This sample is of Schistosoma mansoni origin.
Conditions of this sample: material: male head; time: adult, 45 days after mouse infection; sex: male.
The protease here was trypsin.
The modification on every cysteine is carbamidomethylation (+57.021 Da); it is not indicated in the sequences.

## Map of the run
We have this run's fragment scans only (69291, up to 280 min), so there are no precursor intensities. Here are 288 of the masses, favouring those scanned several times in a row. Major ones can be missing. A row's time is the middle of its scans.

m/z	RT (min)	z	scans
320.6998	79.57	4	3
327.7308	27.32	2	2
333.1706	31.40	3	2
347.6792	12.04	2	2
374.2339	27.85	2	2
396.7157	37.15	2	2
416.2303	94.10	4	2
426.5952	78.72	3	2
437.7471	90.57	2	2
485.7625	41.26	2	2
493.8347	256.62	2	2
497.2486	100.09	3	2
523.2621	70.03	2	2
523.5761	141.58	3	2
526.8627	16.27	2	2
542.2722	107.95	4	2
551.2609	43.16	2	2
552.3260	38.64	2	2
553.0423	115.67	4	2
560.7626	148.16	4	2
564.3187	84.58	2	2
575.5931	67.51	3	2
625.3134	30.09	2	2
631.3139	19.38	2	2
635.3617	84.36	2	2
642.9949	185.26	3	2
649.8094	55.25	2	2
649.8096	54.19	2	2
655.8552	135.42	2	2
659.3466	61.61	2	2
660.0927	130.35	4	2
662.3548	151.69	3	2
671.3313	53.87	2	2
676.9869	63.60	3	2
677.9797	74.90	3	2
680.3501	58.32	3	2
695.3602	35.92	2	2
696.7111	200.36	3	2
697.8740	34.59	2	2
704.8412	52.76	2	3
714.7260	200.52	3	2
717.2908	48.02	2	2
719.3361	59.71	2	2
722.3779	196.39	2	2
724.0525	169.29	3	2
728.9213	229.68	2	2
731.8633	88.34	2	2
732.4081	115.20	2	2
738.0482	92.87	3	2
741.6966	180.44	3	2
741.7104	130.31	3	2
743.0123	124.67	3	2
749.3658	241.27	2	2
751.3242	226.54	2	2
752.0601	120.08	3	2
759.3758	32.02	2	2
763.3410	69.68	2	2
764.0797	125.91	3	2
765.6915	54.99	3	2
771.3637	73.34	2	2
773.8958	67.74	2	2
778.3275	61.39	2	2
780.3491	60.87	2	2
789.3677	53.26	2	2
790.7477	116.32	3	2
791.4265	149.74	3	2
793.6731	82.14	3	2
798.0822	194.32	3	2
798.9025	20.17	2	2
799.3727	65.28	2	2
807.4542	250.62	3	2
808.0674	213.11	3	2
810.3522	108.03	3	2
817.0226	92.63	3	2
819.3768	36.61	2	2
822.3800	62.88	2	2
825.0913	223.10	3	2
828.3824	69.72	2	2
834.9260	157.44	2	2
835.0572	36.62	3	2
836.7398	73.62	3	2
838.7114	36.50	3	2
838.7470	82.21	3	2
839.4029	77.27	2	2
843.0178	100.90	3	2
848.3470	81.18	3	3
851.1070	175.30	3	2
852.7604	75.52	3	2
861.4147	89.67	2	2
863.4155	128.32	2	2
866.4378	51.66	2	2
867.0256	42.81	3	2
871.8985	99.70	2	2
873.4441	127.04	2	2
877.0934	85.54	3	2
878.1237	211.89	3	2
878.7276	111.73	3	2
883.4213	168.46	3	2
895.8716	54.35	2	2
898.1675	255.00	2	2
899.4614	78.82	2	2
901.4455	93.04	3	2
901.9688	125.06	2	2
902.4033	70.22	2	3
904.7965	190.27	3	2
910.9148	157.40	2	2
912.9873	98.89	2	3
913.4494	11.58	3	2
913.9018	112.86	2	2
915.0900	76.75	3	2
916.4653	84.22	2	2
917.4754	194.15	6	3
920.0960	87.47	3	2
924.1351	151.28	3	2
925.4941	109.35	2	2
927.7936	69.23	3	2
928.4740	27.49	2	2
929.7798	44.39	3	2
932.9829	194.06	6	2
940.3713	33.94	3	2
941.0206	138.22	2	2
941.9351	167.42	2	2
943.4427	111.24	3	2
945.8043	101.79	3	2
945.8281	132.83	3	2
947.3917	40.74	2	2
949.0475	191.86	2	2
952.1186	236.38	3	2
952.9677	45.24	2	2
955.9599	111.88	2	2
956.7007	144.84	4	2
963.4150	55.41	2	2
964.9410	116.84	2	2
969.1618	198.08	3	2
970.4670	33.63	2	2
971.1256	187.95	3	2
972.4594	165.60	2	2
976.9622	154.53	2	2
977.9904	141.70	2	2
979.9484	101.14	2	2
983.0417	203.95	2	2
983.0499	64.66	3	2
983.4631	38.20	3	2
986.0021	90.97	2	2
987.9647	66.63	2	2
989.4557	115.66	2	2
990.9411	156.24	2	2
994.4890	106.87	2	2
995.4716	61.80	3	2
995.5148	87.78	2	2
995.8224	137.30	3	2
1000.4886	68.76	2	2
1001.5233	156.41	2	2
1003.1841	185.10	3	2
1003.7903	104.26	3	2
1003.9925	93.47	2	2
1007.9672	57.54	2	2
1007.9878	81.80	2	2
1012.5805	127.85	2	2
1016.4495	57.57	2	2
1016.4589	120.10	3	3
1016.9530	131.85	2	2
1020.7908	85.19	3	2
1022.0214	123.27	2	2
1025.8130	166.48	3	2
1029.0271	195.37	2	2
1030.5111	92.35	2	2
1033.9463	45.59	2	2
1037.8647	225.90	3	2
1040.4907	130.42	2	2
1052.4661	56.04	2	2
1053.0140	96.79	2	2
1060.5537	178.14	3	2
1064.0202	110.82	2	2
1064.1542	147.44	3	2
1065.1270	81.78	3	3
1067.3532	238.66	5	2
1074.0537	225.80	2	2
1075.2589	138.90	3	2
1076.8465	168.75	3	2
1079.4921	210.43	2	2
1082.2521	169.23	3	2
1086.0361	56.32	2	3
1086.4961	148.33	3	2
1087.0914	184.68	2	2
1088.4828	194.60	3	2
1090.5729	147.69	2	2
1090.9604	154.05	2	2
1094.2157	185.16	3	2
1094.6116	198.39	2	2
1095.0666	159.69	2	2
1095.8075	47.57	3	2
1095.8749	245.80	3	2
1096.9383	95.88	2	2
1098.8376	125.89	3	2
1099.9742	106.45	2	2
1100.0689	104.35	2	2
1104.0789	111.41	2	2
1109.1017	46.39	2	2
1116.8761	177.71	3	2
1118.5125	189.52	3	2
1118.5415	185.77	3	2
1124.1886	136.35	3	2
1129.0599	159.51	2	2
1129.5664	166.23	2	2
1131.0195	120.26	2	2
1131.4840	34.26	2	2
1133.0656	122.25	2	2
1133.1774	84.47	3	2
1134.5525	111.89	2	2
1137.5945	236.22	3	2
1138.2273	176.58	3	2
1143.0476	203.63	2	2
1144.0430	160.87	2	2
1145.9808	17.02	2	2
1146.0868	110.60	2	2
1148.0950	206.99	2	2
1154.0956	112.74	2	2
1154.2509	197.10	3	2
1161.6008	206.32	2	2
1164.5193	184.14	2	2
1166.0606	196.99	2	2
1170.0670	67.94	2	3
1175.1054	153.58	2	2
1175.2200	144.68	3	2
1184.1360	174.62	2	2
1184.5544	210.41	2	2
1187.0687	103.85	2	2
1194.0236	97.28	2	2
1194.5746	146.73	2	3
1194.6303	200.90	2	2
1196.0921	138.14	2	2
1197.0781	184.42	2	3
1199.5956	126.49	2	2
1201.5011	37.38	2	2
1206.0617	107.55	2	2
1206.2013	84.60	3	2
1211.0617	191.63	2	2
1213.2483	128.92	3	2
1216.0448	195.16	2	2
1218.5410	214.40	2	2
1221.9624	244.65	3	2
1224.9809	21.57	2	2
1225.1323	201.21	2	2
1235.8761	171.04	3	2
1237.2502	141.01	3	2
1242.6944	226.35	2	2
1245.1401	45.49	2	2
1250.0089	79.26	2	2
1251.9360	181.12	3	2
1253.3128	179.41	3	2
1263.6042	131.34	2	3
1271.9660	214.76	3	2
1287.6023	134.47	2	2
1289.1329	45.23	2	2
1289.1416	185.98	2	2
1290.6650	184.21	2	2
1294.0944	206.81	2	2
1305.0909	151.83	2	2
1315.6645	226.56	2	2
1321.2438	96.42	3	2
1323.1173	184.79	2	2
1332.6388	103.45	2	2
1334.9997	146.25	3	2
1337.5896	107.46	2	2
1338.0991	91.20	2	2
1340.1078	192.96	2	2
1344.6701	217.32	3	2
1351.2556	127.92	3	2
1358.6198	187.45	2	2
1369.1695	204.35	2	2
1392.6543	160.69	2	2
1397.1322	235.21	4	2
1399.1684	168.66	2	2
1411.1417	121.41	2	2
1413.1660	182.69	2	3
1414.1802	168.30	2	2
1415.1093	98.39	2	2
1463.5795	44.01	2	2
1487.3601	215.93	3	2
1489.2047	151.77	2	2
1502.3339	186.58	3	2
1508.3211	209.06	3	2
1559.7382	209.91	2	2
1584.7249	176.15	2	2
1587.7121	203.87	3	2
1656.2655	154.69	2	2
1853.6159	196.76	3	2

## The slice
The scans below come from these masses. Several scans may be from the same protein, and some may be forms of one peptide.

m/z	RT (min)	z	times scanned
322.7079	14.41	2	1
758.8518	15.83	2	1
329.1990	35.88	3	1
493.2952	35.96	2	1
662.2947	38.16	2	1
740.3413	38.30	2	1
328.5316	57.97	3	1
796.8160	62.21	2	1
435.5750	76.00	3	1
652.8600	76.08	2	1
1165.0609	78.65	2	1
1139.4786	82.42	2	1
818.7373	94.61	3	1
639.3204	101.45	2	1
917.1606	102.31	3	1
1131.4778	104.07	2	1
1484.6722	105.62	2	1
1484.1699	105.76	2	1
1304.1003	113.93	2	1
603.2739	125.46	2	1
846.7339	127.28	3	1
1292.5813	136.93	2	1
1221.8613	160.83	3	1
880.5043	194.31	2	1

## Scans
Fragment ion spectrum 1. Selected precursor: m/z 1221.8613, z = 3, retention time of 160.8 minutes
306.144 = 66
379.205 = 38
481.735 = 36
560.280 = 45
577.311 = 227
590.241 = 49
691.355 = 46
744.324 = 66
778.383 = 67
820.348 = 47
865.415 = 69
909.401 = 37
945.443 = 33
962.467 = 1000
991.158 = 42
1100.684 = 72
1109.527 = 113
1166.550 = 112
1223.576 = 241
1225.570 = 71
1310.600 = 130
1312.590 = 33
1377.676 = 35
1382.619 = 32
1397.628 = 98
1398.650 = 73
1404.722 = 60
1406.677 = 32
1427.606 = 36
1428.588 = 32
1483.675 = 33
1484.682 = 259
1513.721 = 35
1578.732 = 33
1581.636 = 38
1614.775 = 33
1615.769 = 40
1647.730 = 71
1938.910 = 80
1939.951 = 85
Peptide: TGFMGGGP(+15.99)GFTGGTSDYTSGYYSSSGGFPSSNPTGFR isolated at M+2 [50%]; TGFM(+15.99)GGGPGFTGGTSDYTSGYYSSSGGFPSSNPTGFR isolated at M+2 [40%]
Too few site-determining ions to place the modification firmly.
Source protein: Annexin (G4VI63)
Peak identities under the best match:
| m/z | ion |
|---|---|
| 379.205 | y3 |
| 577.311 | y5 |
| 691.355 | y6 |
| 778.383 | y7 |
| 865.415 | y8 |
| 962.467 | y9 |
| 481.735 | y9++ |
| 1109.527 | y10 |
| 1166.550 | y11 |
| 1223.576 | y12 |
| 1310.600 | y13 |
| 1397.628 | y14 |
| 1484.682 | y15 |
| 1647.730 | y16 |
| 306.144 | b3 |
| 560.280 | y5-NH3 |
| 945.443 | y9-NH3 |
| 590.241 | b7-H2O |

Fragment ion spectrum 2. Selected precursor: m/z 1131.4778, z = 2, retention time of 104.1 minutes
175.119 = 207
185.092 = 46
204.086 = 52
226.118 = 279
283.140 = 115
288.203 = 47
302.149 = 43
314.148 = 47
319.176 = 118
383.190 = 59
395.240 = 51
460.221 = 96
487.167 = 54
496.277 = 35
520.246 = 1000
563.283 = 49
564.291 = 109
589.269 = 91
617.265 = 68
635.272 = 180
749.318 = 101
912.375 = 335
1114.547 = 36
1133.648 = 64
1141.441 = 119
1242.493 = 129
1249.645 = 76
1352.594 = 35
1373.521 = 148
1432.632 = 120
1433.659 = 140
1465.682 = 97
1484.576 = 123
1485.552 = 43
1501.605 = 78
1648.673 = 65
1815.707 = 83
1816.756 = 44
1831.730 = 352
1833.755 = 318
Peptide: FGPQPSFQMTNDYNN(+0.98)GSNSR [99%]
Source protein: Annexin (G4VI63)
Peak identities:
| m/z | ion |
|---|---|
| 175.119 | y1 |
| 520.246 | y5 |
| 635.272 | y6 |
| 749.318 | y7 |
| 912.375 | y8 |
| 1141.441 | y10 |
| 1242.493 | y11 |
| 1373.521 | y12 |
| 1501.605 | y13 |
| 1648.673 | y14 |
| 302.149 | b3 |
| 617.265 | y6-H2O |
| 1484.576 | y13-NH3 |
| 1815.707 | y16-NH3 |
| 185.092 | internal PS |
| 226.118 | internal PQ |
| 283.140 | internal GPQ |
| 460.221 | internal QPSF |

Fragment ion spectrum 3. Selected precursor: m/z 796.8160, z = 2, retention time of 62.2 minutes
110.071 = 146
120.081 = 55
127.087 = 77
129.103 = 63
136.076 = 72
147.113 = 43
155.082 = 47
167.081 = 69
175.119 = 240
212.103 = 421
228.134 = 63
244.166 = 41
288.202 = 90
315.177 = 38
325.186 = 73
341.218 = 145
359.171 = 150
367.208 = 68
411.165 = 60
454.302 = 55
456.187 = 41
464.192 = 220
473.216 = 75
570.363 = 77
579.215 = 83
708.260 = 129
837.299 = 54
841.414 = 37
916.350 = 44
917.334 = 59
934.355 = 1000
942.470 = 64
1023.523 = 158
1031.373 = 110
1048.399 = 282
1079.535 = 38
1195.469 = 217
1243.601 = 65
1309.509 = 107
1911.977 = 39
Peptide: DAPNFNPEEDCER [99%]
Source protein: Annexin (G4VI63)
Peak identities:
| m/z | ion |
|---|---|
| 175.119 | y1 |
| 464.192 | y3 |
| 579.215 | y4 |
| 708.260 | y5 |
| 837.299 | y6 |
| 934.355 | y7 |
| 1048.399 | y8 |
| 1195.469 | y9 |
| 1309.509 | y10 |
| 916.350 | y7-H2O |
| 917.334 | y7-NH3 |
| 1031.373 | y8-NH3 |
| 212.103 | internal PN |
| 359.171 | internal PNF |
| 473.216 | internal PNFN |
| 120.081 | immonium F |

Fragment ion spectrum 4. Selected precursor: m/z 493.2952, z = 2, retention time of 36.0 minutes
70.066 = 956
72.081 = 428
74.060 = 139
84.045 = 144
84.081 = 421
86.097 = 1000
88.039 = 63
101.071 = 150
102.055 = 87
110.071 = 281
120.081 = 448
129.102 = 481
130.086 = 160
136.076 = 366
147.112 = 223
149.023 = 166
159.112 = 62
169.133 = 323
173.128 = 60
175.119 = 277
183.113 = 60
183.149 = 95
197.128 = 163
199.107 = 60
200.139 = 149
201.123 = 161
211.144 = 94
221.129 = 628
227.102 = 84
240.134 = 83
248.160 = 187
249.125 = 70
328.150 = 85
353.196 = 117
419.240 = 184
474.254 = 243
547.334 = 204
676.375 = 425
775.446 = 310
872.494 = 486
Peptide: LPVEKPFR [99%]
Source protein: Putative eukaryotic translation initiation factor 4b/4h (G4VM15)
Peak identities:
| m/z | ion |
|---|---|
| 175.119 | y1 |
| 419.240 | y3 |
| 547.334 | y4 |
| 676.375 | y5 |
| 775.446 | y6 |
| 872.494 | y7 |
| 211.144 | b2 |
| 183.149 | a2 |
| 169.133 | internal PV-CO |
| 197.128 | internal PV |
| 70.066 | immonium P |
| 72.081 | immonium V |
| 84.045 | immonium E-H2O |
| 84.081 | immonium K-NH3 |
| 86.097 | immonium L/I |
| 102.055 | immonium E |
| 120.081 | immonium F |

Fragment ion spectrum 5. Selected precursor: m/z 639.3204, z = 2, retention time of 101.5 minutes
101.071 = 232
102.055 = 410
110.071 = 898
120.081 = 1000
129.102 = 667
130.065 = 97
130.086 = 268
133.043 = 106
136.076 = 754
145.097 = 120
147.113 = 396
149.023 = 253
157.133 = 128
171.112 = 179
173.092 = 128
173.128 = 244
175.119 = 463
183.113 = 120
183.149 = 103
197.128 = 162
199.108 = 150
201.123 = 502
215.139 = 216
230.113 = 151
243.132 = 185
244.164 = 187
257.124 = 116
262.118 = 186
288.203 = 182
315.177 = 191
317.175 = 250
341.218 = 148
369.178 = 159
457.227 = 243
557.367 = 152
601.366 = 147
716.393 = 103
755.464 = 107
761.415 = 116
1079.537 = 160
Peptide: TPSEFDAIELR [99%]
Source protein: Annexin (G4VI63)
Peak identities:
| m/z | ion |
|---|---|
| 175.119 | y1 |
| 288.203 | y2 |
| 601.366 | y5 |
| 716.393 | y6 |
| 1079.537 | y9 |
| 199.108 | b2 |
| 171.112 | a2 |
| 102.055 | immonium E |
| 120.081 | immonium F |

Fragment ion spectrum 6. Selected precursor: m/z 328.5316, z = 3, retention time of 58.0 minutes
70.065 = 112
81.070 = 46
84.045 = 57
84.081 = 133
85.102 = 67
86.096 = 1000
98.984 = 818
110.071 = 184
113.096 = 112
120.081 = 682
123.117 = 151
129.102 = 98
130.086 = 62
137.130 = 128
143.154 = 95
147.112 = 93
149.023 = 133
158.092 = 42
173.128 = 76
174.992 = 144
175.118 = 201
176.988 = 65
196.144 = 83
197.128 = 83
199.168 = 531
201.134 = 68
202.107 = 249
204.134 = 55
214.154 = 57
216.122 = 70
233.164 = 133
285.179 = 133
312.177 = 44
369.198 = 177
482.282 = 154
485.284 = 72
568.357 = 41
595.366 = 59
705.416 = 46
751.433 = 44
Peptide: FIQILGHR [99%]
Source protein: Annexin (G4VI63)
Peak identities:
| m/z | ion |
|---|---|
| 175.118 | y1 |
| 312.177 | y2 |
| 369.198 | y3 |
| 482.282 | y4 |
| 595.366 | y5 |
| 158.092 | y1-NH3 |
| 233.164 | a2 |
| 84.045 | immonium Q-NH3 |
| 86.096 | immonium L/I |
| 110.071 | immonium H |
| 120.081 | immonium F |

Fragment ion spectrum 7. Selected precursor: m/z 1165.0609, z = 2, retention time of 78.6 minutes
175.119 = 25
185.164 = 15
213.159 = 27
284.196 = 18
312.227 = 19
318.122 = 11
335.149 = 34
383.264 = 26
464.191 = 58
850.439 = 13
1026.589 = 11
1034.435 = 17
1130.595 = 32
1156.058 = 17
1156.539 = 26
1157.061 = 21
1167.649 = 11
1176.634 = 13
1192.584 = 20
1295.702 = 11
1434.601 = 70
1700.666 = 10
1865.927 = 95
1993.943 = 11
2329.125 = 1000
Peptide: VLVALVQGDRDENQNVDECR [90%]
Source protein: Annexin (G4VI63)
Peak identities:
| m/z | ion |
|---|---|
| 175.119 | y1 |
| 335.149 | y2 |
| 464.191 | y3 |
| 1034.435 | y8 |
| 1434.601 | y11 |
| 213.159 | b2 |
| 312.227 | b3 |
| 383.264 | b4 |
| 1295.702 | b12 |
| 1865.927 | b17 |
| 318.122 | y2-NH3 |
| 185.164 | a2 |
| 1156.058 | p-H2O++ |
| 1156.539 | p-NH3++ |
| 2329.125 | p |
| 284.196 | internal LVA |

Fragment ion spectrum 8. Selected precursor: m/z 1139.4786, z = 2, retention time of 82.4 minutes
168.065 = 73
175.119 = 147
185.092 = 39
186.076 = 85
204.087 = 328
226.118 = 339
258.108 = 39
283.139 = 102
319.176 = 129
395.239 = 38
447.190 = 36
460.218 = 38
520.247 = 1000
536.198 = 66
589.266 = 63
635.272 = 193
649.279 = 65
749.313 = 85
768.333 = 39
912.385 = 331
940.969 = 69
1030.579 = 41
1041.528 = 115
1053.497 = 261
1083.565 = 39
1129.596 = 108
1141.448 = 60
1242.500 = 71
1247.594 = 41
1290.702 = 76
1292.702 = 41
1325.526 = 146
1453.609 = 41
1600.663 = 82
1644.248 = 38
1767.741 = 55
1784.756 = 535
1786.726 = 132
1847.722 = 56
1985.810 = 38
Relative to scan 2, the neutral mass is about 16.00 Da heavier. Shared peaks include scan 2's y1, y5, y6, y7, y8, y10 and y11.
Peptide: FGPQPSFQM(+15.99)TNDYNN(+0.98)GSNSR [90%]
Source protein: Annexin (G4VI63)
Peak identities:
| m/z | ion |
|---|---|
| 175.119 | y1 |
| 520.247 | y5 |
| 635.272 | y6 |
| 749.313 | y7 |
| 912.385 | y8 |
| 1141.448 | y10 |
| 1242.500 | y11 |
| 1325.526 | y12-CH4SO |
| 1600.663 | y14-CH4SO |
| 1784.756 | y16-CH4SO |
| 283.139 | internal GPQ |
| 460.218 | internal QPSF |

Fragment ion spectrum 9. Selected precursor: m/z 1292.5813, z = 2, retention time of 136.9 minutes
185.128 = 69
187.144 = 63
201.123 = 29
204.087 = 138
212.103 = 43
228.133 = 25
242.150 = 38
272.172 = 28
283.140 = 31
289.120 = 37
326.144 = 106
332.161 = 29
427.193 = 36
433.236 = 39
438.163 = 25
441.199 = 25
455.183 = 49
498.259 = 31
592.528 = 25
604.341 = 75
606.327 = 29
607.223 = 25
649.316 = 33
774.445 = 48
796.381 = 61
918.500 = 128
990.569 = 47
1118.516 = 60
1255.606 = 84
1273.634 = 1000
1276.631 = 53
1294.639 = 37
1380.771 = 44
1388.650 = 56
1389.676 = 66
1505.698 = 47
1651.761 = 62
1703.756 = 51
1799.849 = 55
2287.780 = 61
Peptide: AIM(+15.99)PNN(+0.98)EFFDDPEEGSGLGGTTLR [35%]; AIM(+15.99)PN(+0.98)NEFFDDPEEGSGLGGTTLR [30%]; AIM(+15.99)PNNEFFDDPEEGSGLGGTTLR isolated at M+1 [25%]
The 1 Da shift has two readings: isotope or deamidation.
Source protein: Histone deacetylase (HDAC1, A5H658)
Peak identities under the best match:
| m/z | ion |
|---|---|
| 604.341 | y6 |
| 774.445 | y8 |
| 918.500 | y10 |
| 1273.634 | y13 |
| 1388.650 | y14 |
| 185.128 | b2 |
| 332.161 | b3 |
| 1255.606 | y13-H2O |
| 212.103 | internal PN |
| 228.133 | internal GLG |

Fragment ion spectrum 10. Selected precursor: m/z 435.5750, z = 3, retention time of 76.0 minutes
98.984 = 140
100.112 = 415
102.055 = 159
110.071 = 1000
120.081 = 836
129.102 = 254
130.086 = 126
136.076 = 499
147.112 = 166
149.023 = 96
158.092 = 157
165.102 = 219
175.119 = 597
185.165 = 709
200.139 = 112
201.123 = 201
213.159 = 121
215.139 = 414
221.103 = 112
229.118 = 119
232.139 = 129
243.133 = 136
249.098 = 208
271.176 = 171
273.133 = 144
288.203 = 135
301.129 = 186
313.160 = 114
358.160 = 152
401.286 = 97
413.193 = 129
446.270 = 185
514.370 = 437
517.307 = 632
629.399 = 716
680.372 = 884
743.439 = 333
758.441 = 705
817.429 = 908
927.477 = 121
Peptide: LVFQHYATLGR [99%]
Source protein: Annexin (G4VI63)
Peak identities:
| m/z | ion |
|---|---|
| 175.119 | y1 |
| 232.139 | y2 |
| 446.270 | y4 |
| 517.307 | y5 |
| 680.372 | y6 |
| 817.429 | y7 |
| 213.159 | b2 |
| 158.092 | y1-NH3 |
| 927.477 | y8-H2O |
| 185.165 | a2 |
| 215.139 | internal TL |
| 273.133 | internal HY-CO |
| 301.129 | internal HY |
| 413.193 | internal FQH |
| 110.071 | immonium H |
| 120.081 | immonium F |
| 136.076 | immonium Y |

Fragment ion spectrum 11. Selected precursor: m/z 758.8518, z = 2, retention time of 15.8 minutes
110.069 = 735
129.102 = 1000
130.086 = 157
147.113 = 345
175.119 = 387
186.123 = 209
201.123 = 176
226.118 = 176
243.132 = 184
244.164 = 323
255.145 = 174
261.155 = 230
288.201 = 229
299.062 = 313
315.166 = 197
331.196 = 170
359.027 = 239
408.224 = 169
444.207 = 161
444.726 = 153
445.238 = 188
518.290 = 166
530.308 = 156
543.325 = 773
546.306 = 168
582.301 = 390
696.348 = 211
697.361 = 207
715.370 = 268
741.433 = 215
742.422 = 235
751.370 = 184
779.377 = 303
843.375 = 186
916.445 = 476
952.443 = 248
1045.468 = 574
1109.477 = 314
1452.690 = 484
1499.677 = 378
Peptide: NVRPDNM(+15.99)HEFNK [99%]
Source protein: Histone deacetylase (HDAC1, A5H658)
Peak identities:
| m/z | ion |
|---|---|
| 147.113 | y1 |
| 261.155 | y2 |
| 408.224 | y3 |
| 582.301 | b5 |
| 696.348 | b6 |
| 843.375 | b7 |
| 1109.477 | b9 |
| 129.102 | y1-H2O |
| 130.086 | y1-NH3 |
| 779.377 | b7-CH4SO |
| 186.123 | a2 |
| 110.069 | immonium H |

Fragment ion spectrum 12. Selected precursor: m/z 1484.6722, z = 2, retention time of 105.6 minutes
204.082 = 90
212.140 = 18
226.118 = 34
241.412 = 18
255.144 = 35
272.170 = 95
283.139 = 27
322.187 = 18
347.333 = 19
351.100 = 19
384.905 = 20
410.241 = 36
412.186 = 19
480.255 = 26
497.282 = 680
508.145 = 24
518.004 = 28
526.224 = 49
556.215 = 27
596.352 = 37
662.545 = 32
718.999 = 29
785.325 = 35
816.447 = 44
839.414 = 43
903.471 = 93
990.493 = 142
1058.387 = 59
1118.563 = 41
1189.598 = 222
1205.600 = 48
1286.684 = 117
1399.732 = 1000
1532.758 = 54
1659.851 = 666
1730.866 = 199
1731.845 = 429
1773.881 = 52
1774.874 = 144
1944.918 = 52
Peptide: YSPQGENCSGNNPYPIAQSSGYVPGAPR isolated at M+1 [75%]; YSPQGENCSGNN(+0.98)PYPIAQSSGYVPGAPR [5%]
The 1 Da shift has two readings: isotope or deamidation.
Source protein: Annexin (G4VI63)
Peak identities under the best match:
| m/z | ion |
|---|---|
| 272.170 | y2 |
| 497.282 | y5 |
| 596.352 | y6 |
| 816.447 | y8 |
| 903.471 | y9 |
| 990.493 | y10 |
| 1118.563 | y11 |
| 1189.598 | y12 |
| 1399.732 | y14 |
| 1659.851 | y16 |
| 1773.881 | y17 |
| 1944.918 | y19 |
| 255.144 | y2-NH3 |
| 480.255 | y5-NH3 |
| 226.118 | internal PQ |
| 283.139 | internal PQG |
| 410.241 | internal PIAQ |
| 412.186 | internal PQGE |
| 526.224 | internal PQGEN |
| 1774.874 | y17 isotope |

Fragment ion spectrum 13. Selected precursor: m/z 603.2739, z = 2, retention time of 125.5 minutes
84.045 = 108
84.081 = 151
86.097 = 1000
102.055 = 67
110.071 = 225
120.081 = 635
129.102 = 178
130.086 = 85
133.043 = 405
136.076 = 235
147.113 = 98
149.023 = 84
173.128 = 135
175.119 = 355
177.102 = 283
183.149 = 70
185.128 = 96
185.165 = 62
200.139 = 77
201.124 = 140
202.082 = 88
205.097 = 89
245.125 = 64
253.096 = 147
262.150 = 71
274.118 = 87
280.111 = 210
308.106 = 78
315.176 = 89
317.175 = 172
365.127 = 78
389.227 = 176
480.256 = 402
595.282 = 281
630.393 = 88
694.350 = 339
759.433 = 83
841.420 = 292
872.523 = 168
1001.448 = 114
Peptide: GFCFVDFASR [99%]
Source protein: Putative eukaryotic translation initiation factor 4b/4h (G4VM15)
Peak identities:
| m/z | ion |
|---|---|
| 175.119 | y1 |
| 262.150 | y2 |
| 480.256 | y4 |
| 595.282 | y5 |
| 694.350 | y6 |
| 841.420 | y7 |
| 1001.448 | y8 |
| 205.097 | b2 |
| 365.127 | b3 |
| 245.125 | y2-NH3 |
| 315.176 | y3-H2O |
| 177.102 | a2 |
| 280.111 | internal FC-CO |
| 308.106 | internal FC |
| 120.081 | immonium F |
| 133.043 | immonium C(cam) |

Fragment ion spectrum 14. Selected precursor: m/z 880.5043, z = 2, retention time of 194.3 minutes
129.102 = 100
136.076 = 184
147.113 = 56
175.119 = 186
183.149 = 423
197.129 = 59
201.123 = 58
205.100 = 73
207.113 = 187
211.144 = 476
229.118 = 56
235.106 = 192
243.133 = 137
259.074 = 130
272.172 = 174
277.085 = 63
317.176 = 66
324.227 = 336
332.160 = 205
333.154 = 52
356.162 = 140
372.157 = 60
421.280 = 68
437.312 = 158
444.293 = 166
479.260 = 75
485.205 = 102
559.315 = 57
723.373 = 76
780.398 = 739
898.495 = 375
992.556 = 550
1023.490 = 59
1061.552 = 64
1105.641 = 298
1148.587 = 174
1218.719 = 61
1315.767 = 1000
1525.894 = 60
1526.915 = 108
Peptide: SFPLPLLLVGGGGYTIR [99%]
Source protein: Histone deacetylase (HDAC1, A5H658)
Peak identities:
| m/z | ion |
|---|---|
| 175.119 | y1 |
| 723.373 | y7 |
| 780.398 | y8 |
| 992.556 | y10 |
| 1105.641 | y11 |
| 1218.719 | y12 |
| 1315.767 | y13 |
| 1525.894 | y15 |
| 235.106 | b2 |
| 332.160 | b3 |
| 207.113 | a2 |
| 183.149 | internal PL-CO |
| 211.144 | internal PL |
| 324.227 | internal LPL |
| 421.280 | internal PLPL |
| 437.312 | internal LPLL |
| 136.076 | immonium Y |

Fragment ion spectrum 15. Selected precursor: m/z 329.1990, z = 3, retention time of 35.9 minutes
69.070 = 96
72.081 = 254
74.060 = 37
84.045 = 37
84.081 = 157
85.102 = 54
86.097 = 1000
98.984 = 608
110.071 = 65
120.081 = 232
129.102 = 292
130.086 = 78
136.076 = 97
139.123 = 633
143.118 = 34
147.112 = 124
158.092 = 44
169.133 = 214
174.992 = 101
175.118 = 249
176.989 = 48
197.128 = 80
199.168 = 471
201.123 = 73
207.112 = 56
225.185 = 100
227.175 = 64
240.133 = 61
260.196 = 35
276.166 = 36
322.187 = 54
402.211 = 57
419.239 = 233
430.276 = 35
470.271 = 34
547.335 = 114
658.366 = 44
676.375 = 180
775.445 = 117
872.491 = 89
Same neutral mass as scan 4, in a different charge state and at about the same time. Recurring here: that scan's y1, y3, y4, y5, y6 and y7.
Peptide: LPVEKPFR [99%]
Source protein: Putative eukaryotic translation initiation factor 4b/4h (G4VM15)
Peak identities:
| m/z | ion |
|---|---|
| 175.118 | y1 |
| 322.187 | y2 |
| 419.239 | y3 |
| 547.335 | y4 |
| 676.375 | y5 |
| 775.445 | y6 |
| 872.491 | y7 |
| 158.092 | y1-NH3 |
| 402.211 | y3-NH3 |
| 658.366 | y5-H2O |
| 169.133 | internal PV-CO |
| 197.128 | internal PV |
| 72.081 | immonium V |
| 84.045 | immonium E-H2O |
| 84.081 | immonium K-NH3 |
| 86.097 | immonium L/I |
| 120.081 | immonium F |

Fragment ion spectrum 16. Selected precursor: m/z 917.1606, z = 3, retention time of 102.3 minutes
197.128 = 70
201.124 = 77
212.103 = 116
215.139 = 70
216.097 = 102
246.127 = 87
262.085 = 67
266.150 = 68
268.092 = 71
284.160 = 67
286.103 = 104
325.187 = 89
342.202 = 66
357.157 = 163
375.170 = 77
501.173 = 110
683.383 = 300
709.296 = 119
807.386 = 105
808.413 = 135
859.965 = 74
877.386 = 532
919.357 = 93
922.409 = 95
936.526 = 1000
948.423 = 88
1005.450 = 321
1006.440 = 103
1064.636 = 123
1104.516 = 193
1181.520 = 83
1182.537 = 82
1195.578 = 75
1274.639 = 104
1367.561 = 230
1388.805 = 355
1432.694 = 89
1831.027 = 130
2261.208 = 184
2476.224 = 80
Peptide: LTCLSQSQLSLEPNLKPGVPGERPK isolated at M+1 [85%]
Source protein: Putative eukaryotic translation initiation factor 4b/4h (G4VM15)
Peak identities:
| m/z | ion |
|---|---|
| 683.383 | y6 |
| 342.202 | y6++ |
| 936.526 | y9 |
| 1064.636 | y10 |
| 1388.805 | y13 |
| 1831.027 | y17 |
| 2261.208 | y21 |
| 215.139 | b2 |
| 375.170 | b3 |
| 197.128 | b2-H2O |
| 357.157 | b3-H2O |
| 201.124 | internal LS |
| 212.103 | internal PN |
| 216.097 | internal SQ |
| 262.085 | internal TC |
| 325.187 | internal PNL |

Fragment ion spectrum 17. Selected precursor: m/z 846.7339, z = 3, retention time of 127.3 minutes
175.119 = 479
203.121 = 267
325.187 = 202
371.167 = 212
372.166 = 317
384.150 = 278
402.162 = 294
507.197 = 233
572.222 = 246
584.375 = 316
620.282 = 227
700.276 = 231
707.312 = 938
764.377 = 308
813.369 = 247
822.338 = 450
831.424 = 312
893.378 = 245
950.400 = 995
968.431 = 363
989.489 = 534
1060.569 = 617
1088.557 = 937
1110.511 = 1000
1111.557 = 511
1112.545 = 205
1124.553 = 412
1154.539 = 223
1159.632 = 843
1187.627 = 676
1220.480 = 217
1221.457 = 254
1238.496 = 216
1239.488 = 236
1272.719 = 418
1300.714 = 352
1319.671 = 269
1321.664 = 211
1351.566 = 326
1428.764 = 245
Peptide: VMETFRPGAVVLQCGADSLCGDR [99%]
Source protein: Histone deacetylase (HDAC1, A5H658)
Peak identities:
| m/z | ion |
|---|---|
| 175.119 | y1 |
| 507.197 | y4 |
| 620.282 | y5 |
| 707.312 | y6 |
| 822.338 | y7 |
| 893.378 | y8 |
| 950.400 | y9 |
| 1238.496 | y11 |
| 1351.566 | y12 |
| 1154.539 | y21++ |
| 764.377 | b6 |
| 989.489 | b9 |
| 1088.557 | b10 |
| 1187.627 | b11 |
| 1300.714 | b12 |
| 1428.764 | b13 |
| 1220.480 | y11-H2O |
| 1221.457 | y11-NH3 |
| 203.121 | a2 |
| 1159.632 | a11 |
| 1272.719 | a12 |
| 325.187 | internal PGAV |

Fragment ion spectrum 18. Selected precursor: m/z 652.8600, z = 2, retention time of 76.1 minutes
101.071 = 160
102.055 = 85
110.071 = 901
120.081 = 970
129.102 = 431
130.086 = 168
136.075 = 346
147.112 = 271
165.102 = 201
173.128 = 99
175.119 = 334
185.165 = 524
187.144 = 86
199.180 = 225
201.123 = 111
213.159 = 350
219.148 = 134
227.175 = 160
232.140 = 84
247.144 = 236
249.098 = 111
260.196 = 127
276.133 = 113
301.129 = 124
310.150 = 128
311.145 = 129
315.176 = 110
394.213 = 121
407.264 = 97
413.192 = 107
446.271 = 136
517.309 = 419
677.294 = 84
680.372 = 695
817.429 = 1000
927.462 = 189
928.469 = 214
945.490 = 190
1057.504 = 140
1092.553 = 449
Same neutral mass as scan 10, in a different charge state and at about the same time. Shared peaks include that scan's b2, y1, y2, y4, y5, y6 and y7.
Peptide: LVFQHYATLGR [99%]
Source protein: Annexin (G4VI63)
Peak identities:
| m/z | ion |
|---|---|
| 175.119 | y1 |
| 232.140 | y2 |
| 446.271 | y4 |
| 517.309 | y5 |
| 680.372 | y6 |
| 817.429 | y7 |
| 945.490 | y8 |
| 1092.553 | y9 |
| 213.159 | b2 |
| 928.469 | y8-NH3 |
| 185.165 | a2 |
| 219.148 | internal VF-CO |
| 247.144 | internal VF |
| 276.133 | internal FQ |
| 301.129 | internal HY |
| 413.192 | internal FQH |
| 101.071 | immonium Q |
| 110.071 | immonium H |
| 120.081 | immonium F |
| 136.075 | immonium Y |

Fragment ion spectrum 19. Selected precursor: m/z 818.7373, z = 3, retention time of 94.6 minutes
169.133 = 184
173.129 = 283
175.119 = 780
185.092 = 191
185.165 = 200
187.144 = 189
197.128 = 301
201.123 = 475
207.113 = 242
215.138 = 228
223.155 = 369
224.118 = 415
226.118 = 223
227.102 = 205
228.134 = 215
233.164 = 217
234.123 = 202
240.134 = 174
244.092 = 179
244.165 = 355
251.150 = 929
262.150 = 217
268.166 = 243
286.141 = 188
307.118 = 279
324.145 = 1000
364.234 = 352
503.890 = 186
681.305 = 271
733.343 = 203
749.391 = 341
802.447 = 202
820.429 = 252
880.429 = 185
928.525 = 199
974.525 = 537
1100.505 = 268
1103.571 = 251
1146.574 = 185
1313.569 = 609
Peptide: LHISPSNMANQNTNEYLEHIK isolated at M+1 [85%]
Source protein: Histone deacetylase (HDAC1, A5H658)
Peak identities:
| m/z | ion |
|---|---|
| 802.447 | y6 |
| 1146.574 | y9 |
| 251.150 | b2 |
| 364.234 | b3 |
| 749.391 | b7 |
| 880.429 | b8 |
| 223.155 | a2 |

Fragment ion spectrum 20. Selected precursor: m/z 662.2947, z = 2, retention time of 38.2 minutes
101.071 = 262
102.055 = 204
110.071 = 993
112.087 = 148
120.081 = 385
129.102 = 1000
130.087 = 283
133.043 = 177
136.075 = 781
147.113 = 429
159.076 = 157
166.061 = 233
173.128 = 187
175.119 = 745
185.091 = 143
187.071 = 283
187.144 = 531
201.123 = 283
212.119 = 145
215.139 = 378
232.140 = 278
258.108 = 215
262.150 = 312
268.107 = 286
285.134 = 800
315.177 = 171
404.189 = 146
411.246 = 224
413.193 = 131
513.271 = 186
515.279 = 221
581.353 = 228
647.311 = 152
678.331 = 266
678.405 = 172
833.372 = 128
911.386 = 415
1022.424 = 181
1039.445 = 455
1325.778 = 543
Peptide: FHQCMTALCR [90%]
Source protein: Annexin (G4VI63)
Peak identities:
| m/z | ion |
|---|---|
| 175.119 | y1 |
| 911.386 | y7 |
| 1039.445 | y8 |
| 285.134 | b2 |
| 413.193 | b3 |
| 1022.424 | y8-NH3 |
| 101.071 | immonium Q |
| 110.071 | immonium H |
| 112.087 | immonium R-NH3 |
| 120.081 | immonium F |
| 133.043 | immonium C(cam) |

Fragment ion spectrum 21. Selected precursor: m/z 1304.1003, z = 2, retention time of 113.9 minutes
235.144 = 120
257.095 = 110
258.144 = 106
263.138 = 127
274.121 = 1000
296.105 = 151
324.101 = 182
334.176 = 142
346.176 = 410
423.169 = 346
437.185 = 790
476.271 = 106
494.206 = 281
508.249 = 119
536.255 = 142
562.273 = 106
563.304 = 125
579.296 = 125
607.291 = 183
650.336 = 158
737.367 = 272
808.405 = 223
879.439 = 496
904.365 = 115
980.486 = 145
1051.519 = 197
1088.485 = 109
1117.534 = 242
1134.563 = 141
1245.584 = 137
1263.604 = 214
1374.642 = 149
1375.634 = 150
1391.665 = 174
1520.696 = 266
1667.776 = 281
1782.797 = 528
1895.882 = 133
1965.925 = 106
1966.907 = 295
Peptide: DFQNFHLEAELTGFEDSGFYLK [60%]
Source protein: DUF4817 domain-containing protein (G4VA03), if the peptide is right
Peak identities:
| m/z | ion |
|---|---|
| 1263.604 | y11 |
| 1088.485 | y9-NH3 |
| 1245.584 | y11-H2O |

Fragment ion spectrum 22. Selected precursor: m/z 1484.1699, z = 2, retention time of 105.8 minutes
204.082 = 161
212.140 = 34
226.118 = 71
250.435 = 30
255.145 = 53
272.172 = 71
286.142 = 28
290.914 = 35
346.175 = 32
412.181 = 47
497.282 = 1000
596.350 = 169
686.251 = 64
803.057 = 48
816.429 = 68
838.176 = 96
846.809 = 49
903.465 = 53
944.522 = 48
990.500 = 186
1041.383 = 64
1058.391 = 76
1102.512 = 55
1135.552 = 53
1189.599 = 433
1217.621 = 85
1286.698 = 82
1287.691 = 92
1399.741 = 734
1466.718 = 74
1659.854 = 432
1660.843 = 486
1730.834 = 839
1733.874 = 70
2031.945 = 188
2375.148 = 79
Peptide: YSPQGENCSGNNPYPIAQSSGYVPGAPR [90%]
Source protein: Annexin (G4VI63)
Peak identities:
| m/z | ion |
|---|---|
| 272.172 | y2 |
| 497.282 | y5 |
| 596.350 | y6 |
| 816.429 | y8 |
| 903.465 | y9 |
| 990.500 | y10 |
| 1189.599 | y12 |
| 1399.741 | y14 |
| 1659.854 | y16 |
| 255.145 | y2-NH3 |
| 226.118 | internal PQ |
| 412.181 | internal PQGE |
| 686.251 | internal PQGENC |

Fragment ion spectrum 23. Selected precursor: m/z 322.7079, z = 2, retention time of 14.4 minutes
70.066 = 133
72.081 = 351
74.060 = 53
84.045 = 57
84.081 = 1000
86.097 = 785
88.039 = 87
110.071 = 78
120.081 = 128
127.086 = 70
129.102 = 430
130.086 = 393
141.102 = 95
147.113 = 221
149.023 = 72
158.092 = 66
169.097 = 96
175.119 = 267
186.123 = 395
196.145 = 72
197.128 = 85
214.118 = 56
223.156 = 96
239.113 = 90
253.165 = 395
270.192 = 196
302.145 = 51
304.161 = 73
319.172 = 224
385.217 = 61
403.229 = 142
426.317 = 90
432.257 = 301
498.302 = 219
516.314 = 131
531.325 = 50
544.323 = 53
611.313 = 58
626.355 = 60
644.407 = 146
Peptide: unidentified

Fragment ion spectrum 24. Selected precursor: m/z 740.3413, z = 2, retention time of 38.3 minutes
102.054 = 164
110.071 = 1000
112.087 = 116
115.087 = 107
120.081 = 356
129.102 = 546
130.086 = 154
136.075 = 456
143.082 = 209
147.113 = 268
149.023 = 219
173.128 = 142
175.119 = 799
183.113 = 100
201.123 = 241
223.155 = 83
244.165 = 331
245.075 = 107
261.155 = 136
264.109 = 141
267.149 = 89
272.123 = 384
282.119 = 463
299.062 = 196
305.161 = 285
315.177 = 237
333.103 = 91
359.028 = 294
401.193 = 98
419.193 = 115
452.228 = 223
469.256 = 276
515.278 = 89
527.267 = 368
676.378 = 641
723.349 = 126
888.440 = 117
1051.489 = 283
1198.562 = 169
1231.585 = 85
Peptide: SGHFYFVDHNTR [90%]
Source protein: Bcl2-associated athanogene, putative (G4LUU3)
Peak identities:
| m/z | ion |
|---|---|
| 175.119 | y1 |
| 527.267 | y4 |
| 1051.489 | y8 |
| 1198.562 | y9 |
| 282.119 | b3 |
| 723.349 | y6-H2O |
| 264.109 | b3-H2O |
| 110.071 | immonium H |
| 112.087 | immonium R-NH3 |
| 120.081 | immonium F |
| 136.075 | immonium Y |

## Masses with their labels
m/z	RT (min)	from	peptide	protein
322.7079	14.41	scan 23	not assigned	-
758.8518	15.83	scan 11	NVRPDNM(+15.99)HEFNK	HDAC1
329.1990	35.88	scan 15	LPVEKPFR	Putative eukaryotic translation initiation factor 4b/4h (G4VM15)
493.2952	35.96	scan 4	LPVEKPFR	Putative eukaryotic translation initiation factor 4b/4h (G4VM15)
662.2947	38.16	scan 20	FHQCMTALCR	Annexin (G4VI63)
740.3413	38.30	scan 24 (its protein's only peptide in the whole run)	SGHFYFVDHNTR	Bcl2-associated athanogene, putative (G4LUU3) (rests on one peptide)
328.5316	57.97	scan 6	FIQILGHR	Annexin (G4VI63)
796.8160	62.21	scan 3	DAPNFNPEEDCER	Annexin (G4VI63)
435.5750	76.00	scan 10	LVFQHYATLGR	Annexin (G4VI63)
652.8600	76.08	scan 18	LVFQHYATLGR	Annexin (G4VI63)
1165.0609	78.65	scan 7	VLVALVQGDRDENQNVDECR	Annexin (G4VI63)
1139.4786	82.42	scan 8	FGPQPSFQM(+15.99)TNDYNN(+0.98)GSNSR	Annexin (G4VI63)
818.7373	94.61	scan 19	LHISPSNMANQNTNEYLEHIK isolated at M+1	HDAC1
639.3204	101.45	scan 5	TPSEFDAIELR	Annexin (G4VI63)
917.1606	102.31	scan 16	LTCLSQSQLSLEPNLKPGVPGERPK isolated at M+1	Putative eukaryotic translation initiation factor 4b/4h (G4VM15)
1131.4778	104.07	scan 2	FGPQPSFQMTNDYNN(+0.98)GSNSR	Annexin (G4VI63)
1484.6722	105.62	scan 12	YSPQGENCSGNNPYPIAQSSGYVPGAPR isolated at M+1 (uncertain)	Annexin (G4VI63)
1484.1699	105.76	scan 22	YSPQGENCSGNNPYPIAQSSGYVPGAPR	Annexin (G4VI63)
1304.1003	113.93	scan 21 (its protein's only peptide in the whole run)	DFQNFHLEAELTGFEDSGFYLK (uncertain)	DUF4817 domain-containing protein (G4VA03), if the peptide is right (rests on one peptide)
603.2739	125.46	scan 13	GFCFVDFASR	Putative eukaryotic translation initiation factor 4b/4h (G4VM15)
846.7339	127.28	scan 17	VMETFRPGAVVLQCGADSLCGDR	HDAC1
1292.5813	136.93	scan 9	AIM(+15.99)PNN(+0.98)EFFDDPEEGSGLGGTTLR (uncertain)	HDAC1
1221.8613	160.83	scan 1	TGFMGGGP(+15.99)GFTGGTSDYTSGYYSSSGGFPSSNPTGFR isolated at M+2 (site uncertain)	Annexin (G4VI63)
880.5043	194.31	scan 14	SFPLPLLLVGGGGYTIR	HDAC1

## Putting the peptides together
- Scans 1, 2, 3, 5, 6, 7, 8, 10, 12, 18, 20 and 22: 9 peptides of Annexin (G4VI63). These scans cover residues 74-158, 179-191, 245-265, 321-340, 363-370 and 377-387 of its 487 residues.
- Scans 4, 13, 15 and 16: 3 peptides of Putative eukaryotic translation initiation factor 4b/4h (G4VM15). These scans cover residues 70-77, 115-124 and 214-238 of its 293 residues.
- Scans 9, 11, 14, 17 and 19: 5 peptides of Histone deacetylase (HDAC1, A5H658). These scans cover residues 76-87, 246-268, 288-304, 341-361 and 414-437 of its 517 residues.